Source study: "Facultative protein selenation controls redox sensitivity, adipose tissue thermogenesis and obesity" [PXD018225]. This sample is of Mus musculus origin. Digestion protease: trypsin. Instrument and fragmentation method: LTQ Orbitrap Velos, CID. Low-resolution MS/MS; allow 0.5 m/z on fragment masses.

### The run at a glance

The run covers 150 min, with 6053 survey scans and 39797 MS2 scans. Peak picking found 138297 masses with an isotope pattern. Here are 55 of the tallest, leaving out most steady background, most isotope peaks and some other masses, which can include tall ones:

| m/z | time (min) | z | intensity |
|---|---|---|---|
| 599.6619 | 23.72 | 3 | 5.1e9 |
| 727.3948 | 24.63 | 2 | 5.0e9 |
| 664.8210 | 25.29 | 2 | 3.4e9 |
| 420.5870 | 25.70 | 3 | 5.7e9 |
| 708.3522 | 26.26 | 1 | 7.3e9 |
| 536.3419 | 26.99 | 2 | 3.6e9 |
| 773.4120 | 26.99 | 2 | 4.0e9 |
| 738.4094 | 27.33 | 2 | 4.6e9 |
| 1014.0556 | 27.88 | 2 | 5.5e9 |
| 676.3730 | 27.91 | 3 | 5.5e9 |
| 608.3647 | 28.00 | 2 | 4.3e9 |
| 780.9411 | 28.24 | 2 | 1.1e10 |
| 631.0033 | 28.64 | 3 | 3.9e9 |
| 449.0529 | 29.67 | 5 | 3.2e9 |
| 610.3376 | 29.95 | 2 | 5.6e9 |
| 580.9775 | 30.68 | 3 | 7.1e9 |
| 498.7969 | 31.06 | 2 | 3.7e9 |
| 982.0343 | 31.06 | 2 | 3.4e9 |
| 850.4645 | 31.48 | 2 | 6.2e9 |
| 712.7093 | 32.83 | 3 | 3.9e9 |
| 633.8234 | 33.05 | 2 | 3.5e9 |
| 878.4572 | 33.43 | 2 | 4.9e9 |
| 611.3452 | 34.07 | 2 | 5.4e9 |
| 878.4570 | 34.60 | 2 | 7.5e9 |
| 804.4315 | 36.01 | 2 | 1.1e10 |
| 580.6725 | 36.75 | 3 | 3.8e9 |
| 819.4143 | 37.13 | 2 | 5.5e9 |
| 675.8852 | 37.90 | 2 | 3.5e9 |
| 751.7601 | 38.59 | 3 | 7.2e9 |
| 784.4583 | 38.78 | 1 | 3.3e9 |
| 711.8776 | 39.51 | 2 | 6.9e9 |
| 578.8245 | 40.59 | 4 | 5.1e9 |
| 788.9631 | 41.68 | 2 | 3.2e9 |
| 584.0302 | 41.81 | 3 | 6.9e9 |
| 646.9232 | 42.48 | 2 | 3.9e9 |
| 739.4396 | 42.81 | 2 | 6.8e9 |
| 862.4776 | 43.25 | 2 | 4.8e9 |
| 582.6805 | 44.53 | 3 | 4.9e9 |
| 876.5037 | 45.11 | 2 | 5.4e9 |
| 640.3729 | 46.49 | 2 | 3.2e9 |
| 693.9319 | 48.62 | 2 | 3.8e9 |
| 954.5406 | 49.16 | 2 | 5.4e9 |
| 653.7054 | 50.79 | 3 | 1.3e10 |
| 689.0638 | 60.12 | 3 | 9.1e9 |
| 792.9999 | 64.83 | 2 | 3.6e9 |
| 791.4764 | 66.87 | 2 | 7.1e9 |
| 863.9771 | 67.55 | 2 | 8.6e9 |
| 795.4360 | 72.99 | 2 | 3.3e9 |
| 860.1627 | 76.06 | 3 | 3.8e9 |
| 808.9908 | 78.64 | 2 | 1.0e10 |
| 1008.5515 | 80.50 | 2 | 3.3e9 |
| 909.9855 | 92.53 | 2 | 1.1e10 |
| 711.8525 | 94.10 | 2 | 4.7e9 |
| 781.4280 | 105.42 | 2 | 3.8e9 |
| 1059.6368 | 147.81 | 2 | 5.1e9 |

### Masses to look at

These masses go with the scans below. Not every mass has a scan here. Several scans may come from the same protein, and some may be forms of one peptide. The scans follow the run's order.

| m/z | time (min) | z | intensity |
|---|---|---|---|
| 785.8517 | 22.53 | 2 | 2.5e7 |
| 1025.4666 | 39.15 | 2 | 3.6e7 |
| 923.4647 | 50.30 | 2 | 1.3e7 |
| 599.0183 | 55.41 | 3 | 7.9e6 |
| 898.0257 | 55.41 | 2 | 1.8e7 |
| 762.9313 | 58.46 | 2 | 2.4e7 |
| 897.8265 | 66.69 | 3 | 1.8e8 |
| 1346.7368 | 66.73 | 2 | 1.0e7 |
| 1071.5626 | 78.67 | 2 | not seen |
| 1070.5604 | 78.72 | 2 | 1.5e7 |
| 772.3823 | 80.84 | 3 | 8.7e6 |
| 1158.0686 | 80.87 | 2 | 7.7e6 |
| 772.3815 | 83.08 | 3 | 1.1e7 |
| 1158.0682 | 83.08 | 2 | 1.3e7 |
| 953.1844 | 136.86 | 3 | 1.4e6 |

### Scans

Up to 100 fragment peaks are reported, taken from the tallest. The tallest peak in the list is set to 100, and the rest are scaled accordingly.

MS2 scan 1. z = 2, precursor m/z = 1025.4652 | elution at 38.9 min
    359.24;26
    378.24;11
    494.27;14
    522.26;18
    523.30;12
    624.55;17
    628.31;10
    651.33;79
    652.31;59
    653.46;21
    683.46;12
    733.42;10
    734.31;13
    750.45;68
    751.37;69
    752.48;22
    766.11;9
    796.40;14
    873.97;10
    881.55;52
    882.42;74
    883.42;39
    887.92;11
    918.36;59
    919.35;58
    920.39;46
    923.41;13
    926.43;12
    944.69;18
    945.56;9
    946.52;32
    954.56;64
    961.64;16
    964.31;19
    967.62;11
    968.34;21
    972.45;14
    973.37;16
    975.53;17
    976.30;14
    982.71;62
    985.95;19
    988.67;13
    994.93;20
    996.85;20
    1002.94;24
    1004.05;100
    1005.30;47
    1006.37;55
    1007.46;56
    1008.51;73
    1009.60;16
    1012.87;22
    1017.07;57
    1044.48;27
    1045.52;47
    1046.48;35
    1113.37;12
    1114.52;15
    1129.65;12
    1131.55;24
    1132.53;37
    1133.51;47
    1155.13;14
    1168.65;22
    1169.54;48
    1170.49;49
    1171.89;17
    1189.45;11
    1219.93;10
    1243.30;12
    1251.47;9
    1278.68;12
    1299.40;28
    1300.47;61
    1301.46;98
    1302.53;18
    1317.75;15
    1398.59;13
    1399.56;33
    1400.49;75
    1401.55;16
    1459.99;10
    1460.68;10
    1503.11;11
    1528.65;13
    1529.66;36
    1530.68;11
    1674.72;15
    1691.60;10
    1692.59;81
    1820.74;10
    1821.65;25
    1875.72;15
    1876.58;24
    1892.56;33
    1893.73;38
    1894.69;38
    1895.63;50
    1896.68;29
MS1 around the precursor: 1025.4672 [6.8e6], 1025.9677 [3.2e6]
Fragment ions:
734.31	y5
918.36	y7
1005.30	y8
1168.65	y9
1299.40	y10
1398.59	y11
359.24	b1
522.26	b2
651.33	b3
750.45	b4
881.55	b5
1044.48	b6
1131.55	b7
494.27	a2
Peptide candidates:
1. (tmt)-EYEVMYSPSC(nem)ETTR with an M+1 precursor (very likely)
Source protein: La-related protein 4 (Larp4, Q8BWW4)

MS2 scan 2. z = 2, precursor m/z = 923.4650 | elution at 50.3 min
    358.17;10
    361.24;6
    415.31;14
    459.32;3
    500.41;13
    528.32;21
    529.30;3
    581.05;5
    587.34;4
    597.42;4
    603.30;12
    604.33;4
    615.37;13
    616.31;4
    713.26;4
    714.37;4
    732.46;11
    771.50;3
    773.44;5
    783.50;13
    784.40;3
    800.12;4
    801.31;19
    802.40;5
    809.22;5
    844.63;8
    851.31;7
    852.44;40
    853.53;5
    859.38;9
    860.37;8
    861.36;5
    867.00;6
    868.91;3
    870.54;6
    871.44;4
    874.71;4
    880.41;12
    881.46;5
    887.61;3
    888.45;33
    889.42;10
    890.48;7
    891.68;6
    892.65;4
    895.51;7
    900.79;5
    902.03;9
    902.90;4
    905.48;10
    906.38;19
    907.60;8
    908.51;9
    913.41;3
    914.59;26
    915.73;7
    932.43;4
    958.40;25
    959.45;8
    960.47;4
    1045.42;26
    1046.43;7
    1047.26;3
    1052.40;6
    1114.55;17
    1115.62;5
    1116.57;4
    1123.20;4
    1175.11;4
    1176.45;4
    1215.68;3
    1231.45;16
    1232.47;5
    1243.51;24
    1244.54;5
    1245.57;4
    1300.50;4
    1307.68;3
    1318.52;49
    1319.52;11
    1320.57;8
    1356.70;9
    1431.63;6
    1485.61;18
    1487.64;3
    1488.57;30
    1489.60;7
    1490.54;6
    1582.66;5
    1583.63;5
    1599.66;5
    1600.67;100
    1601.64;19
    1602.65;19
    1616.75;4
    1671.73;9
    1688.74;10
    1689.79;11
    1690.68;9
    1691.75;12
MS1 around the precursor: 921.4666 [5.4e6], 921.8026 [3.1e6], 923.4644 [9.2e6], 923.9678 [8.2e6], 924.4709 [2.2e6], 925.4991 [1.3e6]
Fragment ions:
361.24	y3
603.30	y5
732.46	y6
958.40	y8
1045.42	y9
1231.45	y10
1318.52	y11
1431.63	y12
1488.57	y13
358.17	b1
415.31	b2
528.32	b3
615.37	b4
801.31	b5
888.45	b6
1114.55	b8
1243.51	b9
1356.70	b10
1485.61	b11
1600.67	b12
1671.73	b13
714.37	y6-H2O
1300.50	y11-H2O
597.42	b4-H2O
783.50	b5-H2O
870.54	b6-H2O
1582.66	b12-H2O
500.41	a3
587.34	a4
773.44	a5
914.59	parent-H2O++
529.30	b3 iso1
604.33	y5 iso1
802.40	b5 iso1
889.42	b6 iso1
959.45	y8 iso1
1046.43	y9 iso1
1115.62	b8 iso1
1232.47	y10 iso1
1244.54	b9 iso1
1319.52	y11 iso1
1489.60	y13 iso1
1601.64	b12 iso1
Peptide candidates:
1. (tmt)-QGISWSPEEIEDAR (near certain)
Source protein: Zinc fingers and homeoboxes protein 3 (Zhx3, Q8C0Q2)

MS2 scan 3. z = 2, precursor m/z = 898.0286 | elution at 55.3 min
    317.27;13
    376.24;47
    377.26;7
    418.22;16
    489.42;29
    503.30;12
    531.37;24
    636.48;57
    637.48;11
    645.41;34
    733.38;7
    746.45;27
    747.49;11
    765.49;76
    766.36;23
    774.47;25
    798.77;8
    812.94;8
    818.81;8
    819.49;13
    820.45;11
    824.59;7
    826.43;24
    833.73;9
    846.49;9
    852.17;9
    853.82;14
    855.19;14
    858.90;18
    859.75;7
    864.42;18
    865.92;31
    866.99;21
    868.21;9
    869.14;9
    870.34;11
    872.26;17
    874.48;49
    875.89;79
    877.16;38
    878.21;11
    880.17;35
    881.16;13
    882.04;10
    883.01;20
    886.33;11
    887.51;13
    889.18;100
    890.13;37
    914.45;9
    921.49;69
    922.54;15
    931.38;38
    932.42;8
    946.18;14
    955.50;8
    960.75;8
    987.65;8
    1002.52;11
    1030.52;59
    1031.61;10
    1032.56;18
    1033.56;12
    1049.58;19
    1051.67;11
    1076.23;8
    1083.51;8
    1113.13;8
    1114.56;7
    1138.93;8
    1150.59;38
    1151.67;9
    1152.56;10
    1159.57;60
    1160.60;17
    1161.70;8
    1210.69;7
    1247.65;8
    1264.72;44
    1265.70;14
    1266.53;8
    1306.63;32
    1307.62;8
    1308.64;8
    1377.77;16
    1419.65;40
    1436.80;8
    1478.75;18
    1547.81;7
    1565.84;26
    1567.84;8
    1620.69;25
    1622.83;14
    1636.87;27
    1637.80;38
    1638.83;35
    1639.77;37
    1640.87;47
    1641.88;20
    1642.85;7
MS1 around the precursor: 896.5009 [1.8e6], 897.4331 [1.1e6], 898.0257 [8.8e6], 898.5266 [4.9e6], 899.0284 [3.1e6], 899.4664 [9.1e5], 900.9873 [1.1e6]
Fragment ions:
376.24	y1
489.42	y2
636.48	y3
765.49	y4
864.42	y5
921.49	y6
1049.58	y7
1150.59	y8
1264.72	y9
1377.77	y10
1478.75	y11
317.27	b1
418.22	b2
531.37	b3
645.41	b4
746.45	b5
874.48	b6
931.38	b7
1030.52	b8
1159.57	b9
1306.63	b10
1419.65	b11
1032.56	y7-NH3
1247.65	y9-NH3
914.45	b7-NH3
503.30	a3
1002.52	a8
846.49	y5-H2O or a6
889.18	parent-H2O++
377.26	y1 iso1
637.48	y3 iso1
747.49	b5 iso1
766.36	y4 iso1
922.54	y6 iso1
932.42	b7 iso1
1033.56	y7-NH3 iso1
1151.67	y8 iso1
1160.60	b9 iso1
1265.70	y9 iso1
1307.62	b10 iso1
Peptide candidates:
1. (tmt)-STLNTQGVEFLK(tmt) (near certain)
Source protein: Cytochrome P450 CYP4F13 (Cyp4f13, Q99N19)

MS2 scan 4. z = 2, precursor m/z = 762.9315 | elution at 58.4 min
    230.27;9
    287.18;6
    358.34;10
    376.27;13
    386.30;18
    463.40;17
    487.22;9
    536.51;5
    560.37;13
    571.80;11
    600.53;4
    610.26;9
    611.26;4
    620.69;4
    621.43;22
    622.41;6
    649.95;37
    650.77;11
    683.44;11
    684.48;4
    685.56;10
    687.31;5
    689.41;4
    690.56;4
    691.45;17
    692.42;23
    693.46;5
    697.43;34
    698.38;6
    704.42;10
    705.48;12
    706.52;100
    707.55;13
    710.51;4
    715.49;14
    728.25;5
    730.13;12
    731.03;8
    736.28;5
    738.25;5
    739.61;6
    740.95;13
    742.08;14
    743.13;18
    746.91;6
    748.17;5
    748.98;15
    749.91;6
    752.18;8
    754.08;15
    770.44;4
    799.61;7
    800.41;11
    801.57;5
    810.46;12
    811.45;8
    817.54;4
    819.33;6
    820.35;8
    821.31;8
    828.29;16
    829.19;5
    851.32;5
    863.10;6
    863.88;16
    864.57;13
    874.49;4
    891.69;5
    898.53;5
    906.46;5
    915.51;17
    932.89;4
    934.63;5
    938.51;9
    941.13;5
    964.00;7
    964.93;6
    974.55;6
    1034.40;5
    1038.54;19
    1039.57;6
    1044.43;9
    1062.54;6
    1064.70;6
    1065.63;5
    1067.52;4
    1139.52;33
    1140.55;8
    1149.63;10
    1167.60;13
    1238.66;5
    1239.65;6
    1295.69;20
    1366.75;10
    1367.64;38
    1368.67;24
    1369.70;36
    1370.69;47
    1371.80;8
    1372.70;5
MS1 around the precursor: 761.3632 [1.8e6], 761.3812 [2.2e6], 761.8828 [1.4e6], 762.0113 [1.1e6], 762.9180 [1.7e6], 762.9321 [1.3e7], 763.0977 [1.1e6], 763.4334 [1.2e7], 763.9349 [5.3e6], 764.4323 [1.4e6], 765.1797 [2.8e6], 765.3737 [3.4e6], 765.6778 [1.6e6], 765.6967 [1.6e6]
Fragment ions:
376.27	y1
463.40	y2
610.26	y3
697.43	y4
1038.54	y6
1139.52	y7
1238.66	y8
287.18	b1
386.30	b2
487.22	b3
715.49	b4
828.29	b5
915.51	b6
1062.54	b7
1149.63	b8
1044.43	b7-H2O
358.34	a2 or y1-H2O
810.46	y5 or b5-H2O
754.08	parent-H2O++
611.26	y3 iso1
698.38	y4 iso1
829.19	b5 iso1
1039.57	y6 iso1
1140.55	y7 iso1
Peptide candidates:
1. (tmt)-GVTC(nem)LSFSK(tmt) (near certain)
Source protein: WD40 repeat-containing protein SMU1 (Smu1, Q3UKJ7)

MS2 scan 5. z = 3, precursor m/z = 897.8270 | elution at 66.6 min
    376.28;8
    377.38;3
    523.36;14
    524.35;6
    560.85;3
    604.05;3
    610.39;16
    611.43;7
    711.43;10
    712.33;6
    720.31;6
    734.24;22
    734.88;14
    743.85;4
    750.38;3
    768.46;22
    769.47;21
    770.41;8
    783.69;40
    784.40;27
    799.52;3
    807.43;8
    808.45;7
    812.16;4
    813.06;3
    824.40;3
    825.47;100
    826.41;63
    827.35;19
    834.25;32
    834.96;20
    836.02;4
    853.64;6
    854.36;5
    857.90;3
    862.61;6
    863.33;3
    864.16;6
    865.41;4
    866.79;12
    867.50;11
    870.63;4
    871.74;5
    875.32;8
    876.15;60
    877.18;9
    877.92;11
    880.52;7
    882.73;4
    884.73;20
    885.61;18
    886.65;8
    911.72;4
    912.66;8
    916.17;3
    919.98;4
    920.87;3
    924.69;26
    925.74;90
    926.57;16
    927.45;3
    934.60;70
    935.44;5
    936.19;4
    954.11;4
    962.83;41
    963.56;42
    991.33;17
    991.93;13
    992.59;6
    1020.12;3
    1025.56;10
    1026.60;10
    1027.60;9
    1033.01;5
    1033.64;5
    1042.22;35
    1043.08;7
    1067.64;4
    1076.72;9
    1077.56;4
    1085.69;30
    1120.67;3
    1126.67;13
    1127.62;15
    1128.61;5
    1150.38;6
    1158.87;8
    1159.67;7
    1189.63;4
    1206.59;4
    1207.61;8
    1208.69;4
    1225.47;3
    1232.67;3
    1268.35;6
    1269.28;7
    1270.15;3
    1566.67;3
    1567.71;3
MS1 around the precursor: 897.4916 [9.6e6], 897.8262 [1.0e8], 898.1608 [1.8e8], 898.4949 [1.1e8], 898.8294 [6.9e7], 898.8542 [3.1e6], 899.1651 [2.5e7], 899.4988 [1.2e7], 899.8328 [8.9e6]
Fragment ions:
376.28	y1
523.36	y2
610.39	y3
711.43	y4
768.46	y5
825.47	y6
924.69	y7
1025.56	y8
1126.67	y9
1206.59	b9
783.69	b12++
834.25	b13++
884.73	b14++
962.83	b16++
991.33	b17++
807.43	y6-H2O
1189.63	b9-NH3
734.88	y12-NH3++ or y12-H2O++
524.35	y2 iso1
611.43	y3 iso1
712.33	y4 iso1
826.41	y6 iso1
Peptide candidates:
1. (tmt)-FRPSFPASSPYVTTVGGTSFK(tmt) (near certain)
Source protein: Tripeptidyl-peptidase 1 (Tpp1, O89023)

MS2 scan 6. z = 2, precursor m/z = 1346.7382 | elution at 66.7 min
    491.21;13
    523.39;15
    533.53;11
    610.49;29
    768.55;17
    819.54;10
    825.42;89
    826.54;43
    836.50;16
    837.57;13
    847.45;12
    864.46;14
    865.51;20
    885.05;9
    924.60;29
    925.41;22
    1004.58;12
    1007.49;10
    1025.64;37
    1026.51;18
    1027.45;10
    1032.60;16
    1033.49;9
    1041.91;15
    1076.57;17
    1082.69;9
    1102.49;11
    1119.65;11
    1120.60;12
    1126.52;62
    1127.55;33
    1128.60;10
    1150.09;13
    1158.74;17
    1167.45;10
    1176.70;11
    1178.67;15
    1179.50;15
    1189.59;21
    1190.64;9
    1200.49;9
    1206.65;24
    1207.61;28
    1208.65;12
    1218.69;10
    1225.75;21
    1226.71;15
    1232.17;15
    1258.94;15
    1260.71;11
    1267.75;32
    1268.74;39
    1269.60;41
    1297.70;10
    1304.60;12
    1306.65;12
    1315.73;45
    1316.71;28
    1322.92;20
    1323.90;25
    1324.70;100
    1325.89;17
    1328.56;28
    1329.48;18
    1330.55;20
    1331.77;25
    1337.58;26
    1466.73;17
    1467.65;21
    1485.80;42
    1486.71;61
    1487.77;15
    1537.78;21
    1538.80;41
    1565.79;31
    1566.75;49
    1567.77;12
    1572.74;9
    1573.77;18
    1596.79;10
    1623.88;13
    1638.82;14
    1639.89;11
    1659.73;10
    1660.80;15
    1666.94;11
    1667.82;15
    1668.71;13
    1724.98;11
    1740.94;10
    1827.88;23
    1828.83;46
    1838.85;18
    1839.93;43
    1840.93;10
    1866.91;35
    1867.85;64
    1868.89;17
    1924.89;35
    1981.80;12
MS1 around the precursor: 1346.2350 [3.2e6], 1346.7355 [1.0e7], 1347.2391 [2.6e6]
Fragment ions:
523.39	y2
610.49	y3
768.55	y5
825.42	y6
924.60	y7
1025.64	y8
1126.52	y9
1225.75	y10
1485.80	y12
1572.74	y13
1659.73	y14
1827.88	y16
533.53	b2
864.46	b5
1032.60	b7
1119.65	b8
1206.65	b9
1466.73	b11
1565.79	b12
1666.94	b13
1866.91	b15
1007.49	y8-H2O
1207.61	y10-H2O
847.45	b5-NH3
1102.49	b8-NH3
1189.59	b9-NH3
836.50	a5
1004.58	a7
1178.67	a9
826.54	y6 iso1
925.41	y7 iso1
1026.51	y8 iso1
1033.49	b7 iso1
1127.55	y9 iso1
1190.64	b9-NH3 iso1
1208.65	y10-H2O iso1
1226.71	y10 iso1
Peptide candidates:
1. (tmt)-FRPSFPASSPYVTTVGGTSFK(tmt) with an M+1 precursor (near certain)
Source protein: Tripeptidyl-peptidase 1 (Tpp1, O89023)

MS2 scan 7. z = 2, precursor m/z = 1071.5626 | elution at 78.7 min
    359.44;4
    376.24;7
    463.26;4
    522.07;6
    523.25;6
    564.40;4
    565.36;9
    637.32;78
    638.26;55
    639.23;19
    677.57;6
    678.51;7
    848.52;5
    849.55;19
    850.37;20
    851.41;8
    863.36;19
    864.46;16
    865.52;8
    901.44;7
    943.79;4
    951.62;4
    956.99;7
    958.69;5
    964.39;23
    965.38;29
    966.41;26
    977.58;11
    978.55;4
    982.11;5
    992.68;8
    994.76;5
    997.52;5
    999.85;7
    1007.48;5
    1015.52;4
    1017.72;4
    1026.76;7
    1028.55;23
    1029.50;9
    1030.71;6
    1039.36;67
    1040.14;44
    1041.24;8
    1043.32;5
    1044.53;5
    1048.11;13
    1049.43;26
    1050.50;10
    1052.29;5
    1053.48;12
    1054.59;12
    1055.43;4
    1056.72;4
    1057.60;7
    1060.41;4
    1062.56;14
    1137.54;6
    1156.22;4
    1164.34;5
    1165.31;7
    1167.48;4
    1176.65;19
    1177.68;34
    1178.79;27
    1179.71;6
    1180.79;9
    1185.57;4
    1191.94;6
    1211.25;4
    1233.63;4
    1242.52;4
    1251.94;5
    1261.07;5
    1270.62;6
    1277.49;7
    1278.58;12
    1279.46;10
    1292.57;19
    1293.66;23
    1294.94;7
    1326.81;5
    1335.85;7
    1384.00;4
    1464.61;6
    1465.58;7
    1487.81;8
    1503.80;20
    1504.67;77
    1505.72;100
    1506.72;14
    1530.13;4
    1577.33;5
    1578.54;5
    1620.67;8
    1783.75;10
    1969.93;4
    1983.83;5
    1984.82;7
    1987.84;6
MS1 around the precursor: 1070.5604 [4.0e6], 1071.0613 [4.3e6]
Fragment ions:
376.24	y1
463.26	y2
564.40	y3
677.57	y4
863.36	y6
1176.65	y9
1503.80	y12
637.32	b3
849.55	b5
964.39	b6
1277.49	b9
Peptide candidates:
1. (tmt)-EYDPDDSLIGEITSK(tmt) with an M+2 precursor (near certain)
Source protein: S-adenosyl-L-methionine-dependent tRNA 4-demethylwyosine synthase TYW1 (Tyw1, Q8BJM7)

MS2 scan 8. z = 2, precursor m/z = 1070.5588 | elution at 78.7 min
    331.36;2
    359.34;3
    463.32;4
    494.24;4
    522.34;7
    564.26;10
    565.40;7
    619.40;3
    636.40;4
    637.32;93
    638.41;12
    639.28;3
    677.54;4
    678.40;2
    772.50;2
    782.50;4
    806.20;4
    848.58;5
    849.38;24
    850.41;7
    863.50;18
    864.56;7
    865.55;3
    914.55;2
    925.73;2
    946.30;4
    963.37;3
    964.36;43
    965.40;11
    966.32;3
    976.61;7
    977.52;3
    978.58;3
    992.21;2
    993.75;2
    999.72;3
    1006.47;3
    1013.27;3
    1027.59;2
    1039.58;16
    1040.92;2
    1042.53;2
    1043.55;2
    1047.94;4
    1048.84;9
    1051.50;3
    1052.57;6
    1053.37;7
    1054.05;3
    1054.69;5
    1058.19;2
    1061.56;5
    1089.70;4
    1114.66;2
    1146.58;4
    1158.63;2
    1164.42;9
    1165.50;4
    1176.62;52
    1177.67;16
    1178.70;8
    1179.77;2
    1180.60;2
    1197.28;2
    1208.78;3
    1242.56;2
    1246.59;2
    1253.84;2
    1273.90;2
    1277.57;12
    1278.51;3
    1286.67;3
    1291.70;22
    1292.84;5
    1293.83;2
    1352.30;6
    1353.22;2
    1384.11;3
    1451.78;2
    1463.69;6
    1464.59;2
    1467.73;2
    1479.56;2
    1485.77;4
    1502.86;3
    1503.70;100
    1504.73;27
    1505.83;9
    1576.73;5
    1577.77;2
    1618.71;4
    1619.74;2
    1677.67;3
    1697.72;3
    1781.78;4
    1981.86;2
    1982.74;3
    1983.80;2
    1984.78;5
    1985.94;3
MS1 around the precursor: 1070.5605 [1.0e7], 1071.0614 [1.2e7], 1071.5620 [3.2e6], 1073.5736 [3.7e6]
Fragment ions:
463.32	y2
564.26	y3
677.54	y4
863.50	y6
976.61	y7
1089.70	y8
1176.62	y9
1291.70	y10
1503.70	y12
1781.78	y14
522.34	b2
637.32	b3
849.38	b5
964.36	b6
1051.50	b7
1164.42	b8
1277.57	b9
1463.69	b11
1576.73	b12
1677.67	b13
1158.63	y9-H2O
1485.77	y12-H2O
619.40	b3-H2O
946.30	b6-H2O
1146.58	b8-H2O
494.24	a2
1061.56	parent-H2O++
638.41	b3 iso1
678.40	y4 iso1
850.41	b5 iso1
864.56	y6 iso1
965.40	b6 iso1
977.52	y7 iso1
1165.50	b8 iso1
1177.67	y9 iso1
1278.51	b9 iso1
1292.84	y10 iso1
1464.59	b11 iso1
1504.73	y12 iso1
1577.77	b12 iso1
Peptide candidates:
1. (tmt)-EYDPDDSLIGEITSK(tmt) (near certain)
Source protein: S-adenosyl-L-methionine-dependent tRNA 4-demethylwyosine synthase TYW1 (Tyw1, Q8BJM7)

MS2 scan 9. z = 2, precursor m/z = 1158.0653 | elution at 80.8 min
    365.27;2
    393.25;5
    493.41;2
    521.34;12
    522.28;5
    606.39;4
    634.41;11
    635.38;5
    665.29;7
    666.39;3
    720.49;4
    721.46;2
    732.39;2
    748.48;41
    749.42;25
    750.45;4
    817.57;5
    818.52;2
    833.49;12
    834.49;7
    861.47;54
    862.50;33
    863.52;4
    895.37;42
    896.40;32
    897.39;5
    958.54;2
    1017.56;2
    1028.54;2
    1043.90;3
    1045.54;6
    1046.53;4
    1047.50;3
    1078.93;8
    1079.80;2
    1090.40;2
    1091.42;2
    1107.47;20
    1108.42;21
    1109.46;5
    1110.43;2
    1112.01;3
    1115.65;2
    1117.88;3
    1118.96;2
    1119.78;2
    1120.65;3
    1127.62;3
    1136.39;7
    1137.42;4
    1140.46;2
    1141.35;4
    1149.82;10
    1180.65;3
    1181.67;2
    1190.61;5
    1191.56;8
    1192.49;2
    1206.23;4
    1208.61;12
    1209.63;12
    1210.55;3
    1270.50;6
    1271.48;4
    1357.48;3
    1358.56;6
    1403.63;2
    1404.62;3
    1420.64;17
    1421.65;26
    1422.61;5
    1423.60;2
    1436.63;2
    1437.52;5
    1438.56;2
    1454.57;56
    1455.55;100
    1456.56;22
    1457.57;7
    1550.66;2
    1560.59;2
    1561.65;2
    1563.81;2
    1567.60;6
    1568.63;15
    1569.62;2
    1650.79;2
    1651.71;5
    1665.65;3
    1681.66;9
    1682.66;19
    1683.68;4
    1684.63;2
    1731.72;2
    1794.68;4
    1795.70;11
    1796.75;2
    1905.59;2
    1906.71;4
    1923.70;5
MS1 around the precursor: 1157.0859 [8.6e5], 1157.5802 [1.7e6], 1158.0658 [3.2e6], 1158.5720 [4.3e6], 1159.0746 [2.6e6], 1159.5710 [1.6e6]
Fragment ions:
665.29	y4
895.37	y6
1107.47	y8
1270.50	y9
1357.48	y10
1454.57	y11
1567.60	y12
1681.66	y13
393.25	b1
521.34	b2
634.41	b3
748.48	b4
861.47	b5
958.54	b6
1045.54	b7
1208.61	b8
1420.64	b10
1650.79	b12
1090.40	y8-NH3
1436.63	y11-H2O
1437.52	y11-NH3
1550.66	y12-NH3
1028.54	b7-NH3
1190.61	b8-H2O
1191.56	b8-NH3
1403.63	b10-NH3
365.27	a1
493.41	a2
606.39	a3
720.49	a4
833.49	a5
1180.65	a8
1149.82	parent-NH3++
522.28	b2 iso1
635.38	b3 iso1
666.39	y4 iso1
749.42	b4 iso1
862.50	b5 iso1
1046.53	b7 iso1
1192.49	b8-NH3 iso1
1271.48	y9 iso1
1438.56	y11-NH3 iso1
Peptide candidates:
1. (tmt)-YQLNLPSYPDTEC(nem)VYR (near certain)
Source protein: NAD(P)H-hydrate epimerase (Naxe, Q8K4Z3)

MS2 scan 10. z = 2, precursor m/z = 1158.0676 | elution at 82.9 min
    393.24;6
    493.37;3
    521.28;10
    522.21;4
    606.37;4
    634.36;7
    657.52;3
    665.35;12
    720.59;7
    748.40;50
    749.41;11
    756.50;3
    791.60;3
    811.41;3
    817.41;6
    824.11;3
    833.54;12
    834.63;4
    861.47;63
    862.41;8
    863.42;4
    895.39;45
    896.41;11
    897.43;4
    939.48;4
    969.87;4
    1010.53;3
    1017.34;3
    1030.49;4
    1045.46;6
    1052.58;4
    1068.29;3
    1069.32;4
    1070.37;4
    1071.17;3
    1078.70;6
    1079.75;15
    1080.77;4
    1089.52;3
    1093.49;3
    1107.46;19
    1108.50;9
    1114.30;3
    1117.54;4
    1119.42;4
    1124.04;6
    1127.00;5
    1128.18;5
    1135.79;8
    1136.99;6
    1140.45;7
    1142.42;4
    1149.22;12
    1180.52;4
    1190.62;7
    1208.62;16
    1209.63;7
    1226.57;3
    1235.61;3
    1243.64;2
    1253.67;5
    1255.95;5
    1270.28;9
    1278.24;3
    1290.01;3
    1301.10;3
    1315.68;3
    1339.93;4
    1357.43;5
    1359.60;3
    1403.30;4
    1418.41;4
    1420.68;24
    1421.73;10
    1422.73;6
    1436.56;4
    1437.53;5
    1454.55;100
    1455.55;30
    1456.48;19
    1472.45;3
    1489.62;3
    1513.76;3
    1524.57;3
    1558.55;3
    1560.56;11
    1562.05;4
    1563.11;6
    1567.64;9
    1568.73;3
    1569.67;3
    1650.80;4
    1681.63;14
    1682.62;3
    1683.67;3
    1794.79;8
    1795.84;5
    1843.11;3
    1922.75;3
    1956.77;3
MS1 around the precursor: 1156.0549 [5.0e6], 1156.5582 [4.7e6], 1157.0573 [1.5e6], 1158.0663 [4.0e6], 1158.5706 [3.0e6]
The same precursor as scan 9, but 2 min later. The peaks in common include that scan's b10, b12, y4, y6, y8, y11, y12 and y13.
Fragment ions:
665.35	y4
895.39	y6
1010.53	y7
1107.46	y8
1454.55	y11
1567.64	y12
1681.63	y13
1794.79	y14
393.24	b1
521.28	b2
634.36	b3
748.40	b4
861.47	b5
1045.46	b7
1208.62	b8
1420.68	b10
1650.80	b12
1089.52	y8-H2O
1436.56	y11-H2O
1437.53	y11-NH3
1190.62	b8-H2O
493.37	a2
606.37	a3
833.54	a5
1149.22	parent-H2O++
522.21	b2 iso1
749.41	b4 iso1
862.41	b5 iso1
896.41	y6 iso1
1108.50	y8 iso1
1209.63	b8 iso1
1421.73	b10 iso1
1455.55	y11 iso1
1568.73	y12 iso1
1682.62	y13 iso1
1795.84	y14 iso1
Peptide candidates:
1. (tmt)-YQLNLPSYPDTEC(nem)VYR (near certain)
Source protein: NAD(P)H-hydrate epimerase (Naxe, Q8K4Z3)

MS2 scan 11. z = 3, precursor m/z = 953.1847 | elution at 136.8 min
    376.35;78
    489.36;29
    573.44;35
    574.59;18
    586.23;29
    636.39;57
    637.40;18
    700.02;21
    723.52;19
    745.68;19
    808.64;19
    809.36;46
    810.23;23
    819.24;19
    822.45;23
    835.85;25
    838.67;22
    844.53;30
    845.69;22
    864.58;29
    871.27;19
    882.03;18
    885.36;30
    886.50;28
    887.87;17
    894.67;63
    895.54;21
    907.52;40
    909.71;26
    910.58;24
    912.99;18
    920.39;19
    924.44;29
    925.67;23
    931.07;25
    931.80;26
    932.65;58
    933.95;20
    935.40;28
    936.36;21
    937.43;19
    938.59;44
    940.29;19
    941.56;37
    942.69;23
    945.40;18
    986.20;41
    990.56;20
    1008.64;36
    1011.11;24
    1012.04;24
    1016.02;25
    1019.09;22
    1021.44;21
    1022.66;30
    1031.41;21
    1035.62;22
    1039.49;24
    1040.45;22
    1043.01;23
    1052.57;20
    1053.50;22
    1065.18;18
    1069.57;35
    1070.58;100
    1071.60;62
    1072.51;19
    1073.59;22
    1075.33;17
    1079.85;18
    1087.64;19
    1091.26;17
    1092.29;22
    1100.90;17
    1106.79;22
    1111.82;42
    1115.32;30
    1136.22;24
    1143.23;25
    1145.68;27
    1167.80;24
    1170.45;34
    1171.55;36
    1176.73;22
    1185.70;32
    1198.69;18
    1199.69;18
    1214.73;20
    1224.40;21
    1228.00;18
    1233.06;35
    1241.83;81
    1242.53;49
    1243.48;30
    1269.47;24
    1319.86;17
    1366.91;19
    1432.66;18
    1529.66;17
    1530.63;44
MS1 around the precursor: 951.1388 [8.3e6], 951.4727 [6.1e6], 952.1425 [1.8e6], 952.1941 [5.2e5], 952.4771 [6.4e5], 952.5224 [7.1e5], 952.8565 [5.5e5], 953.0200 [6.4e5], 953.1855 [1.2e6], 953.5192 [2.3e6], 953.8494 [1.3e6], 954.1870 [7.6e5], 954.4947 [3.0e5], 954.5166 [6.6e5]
Fragment ions:
376.35	y1
489.36	y2
636.39	y3
723.52	y4
924.44	y6
1039.49	y7
1170.45	y8
894.67	y14++
1143.23	y19++
573.44	b3
1070.58	b8
1167.80	b9
809.36	b13++
844.53	b14++
1011.11	b17++
1111.82	b19++
1052.57	b8-H2O
1241.83	b21++ or y9
637.40	y3 iso1
1071.60	b8 iso1
Peptide candidates:
1. (tmt)-VMIPLSSIPTYNAAMDSNSFLK(tmt) (near certain)
Source protein: Zinc fingers and homeoboxes protein 3 (Zhx3, Q8C0Q2)

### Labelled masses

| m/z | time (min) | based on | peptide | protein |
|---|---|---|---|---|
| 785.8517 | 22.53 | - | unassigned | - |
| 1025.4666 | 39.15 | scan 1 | (tmt)-EYEVMYSPSC(nem)ETTR with an M+1 precursor | Larp4 |
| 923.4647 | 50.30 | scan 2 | (tmt)-QGISWSPEEIEDAR | Zhx3 |
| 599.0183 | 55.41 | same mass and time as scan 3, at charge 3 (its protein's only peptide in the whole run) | (tmt)-STLNTQGVEFLK(tmt) | Cyp4f13 (rests on one peptide) |
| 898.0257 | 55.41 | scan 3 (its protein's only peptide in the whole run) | (tmt)-STLNTQGVEFLK(tmt) | Cyp4f13 (rests on one peptide) |
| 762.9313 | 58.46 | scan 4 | (tmt)-GVTC(nem)LSFSK(tmt) | Smu1 |
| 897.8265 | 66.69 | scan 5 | (tmt)-FRPSFPASSPYVTTVGGTSFK(tmt) | Tpp1 |
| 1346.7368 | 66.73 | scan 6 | (tmt)-FRPSFPASSPYVTTVGGTSFK(tmt) with an M+1 precursor | Tpp1 |
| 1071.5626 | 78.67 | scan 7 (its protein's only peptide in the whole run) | (tmt)-EYDPDDSLIGEITSK(tmt) with an M+2 precursor | Tyw1 (rests on one peptide) |
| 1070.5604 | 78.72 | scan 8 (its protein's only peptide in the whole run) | (tmt)-EYDPDDSLIGEITSK(tmt) | Tyw1 (rests on one peptide) |
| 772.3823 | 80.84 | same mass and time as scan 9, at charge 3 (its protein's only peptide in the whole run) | (tmt)-YQLNLPSYPDTEC(nem)VYR | Naxe (rests on one peptide) |
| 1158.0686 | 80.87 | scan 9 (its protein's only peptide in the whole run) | (tmt)-YQLNLPSYPDTEC(nem)VYR | Naxe (rests on one peptide) |
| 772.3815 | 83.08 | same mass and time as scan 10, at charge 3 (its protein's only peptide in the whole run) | (tmt)-YQLNLPSYPDTEC(nem)VYR | Naxe (rests on one peptide) |
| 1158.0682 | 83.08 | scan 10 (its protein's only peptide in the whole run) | (tmt)-YQLNLPSYPDTEC(nem)VYR | Naxe (rests on one peptide) |
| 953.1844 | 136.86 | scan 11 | (tmt)-VMIPLSSIPTYNAAMDSNSFLK(tmt) | Zhx3 |

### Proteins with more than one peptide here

- Scans 2 and 11: 2 peptides of Zinc fingers and homeoboxes protein 3 (Zhx3, Q8C0Q2). These scans cover residues 295-316 and 355-368 of its 951 residues.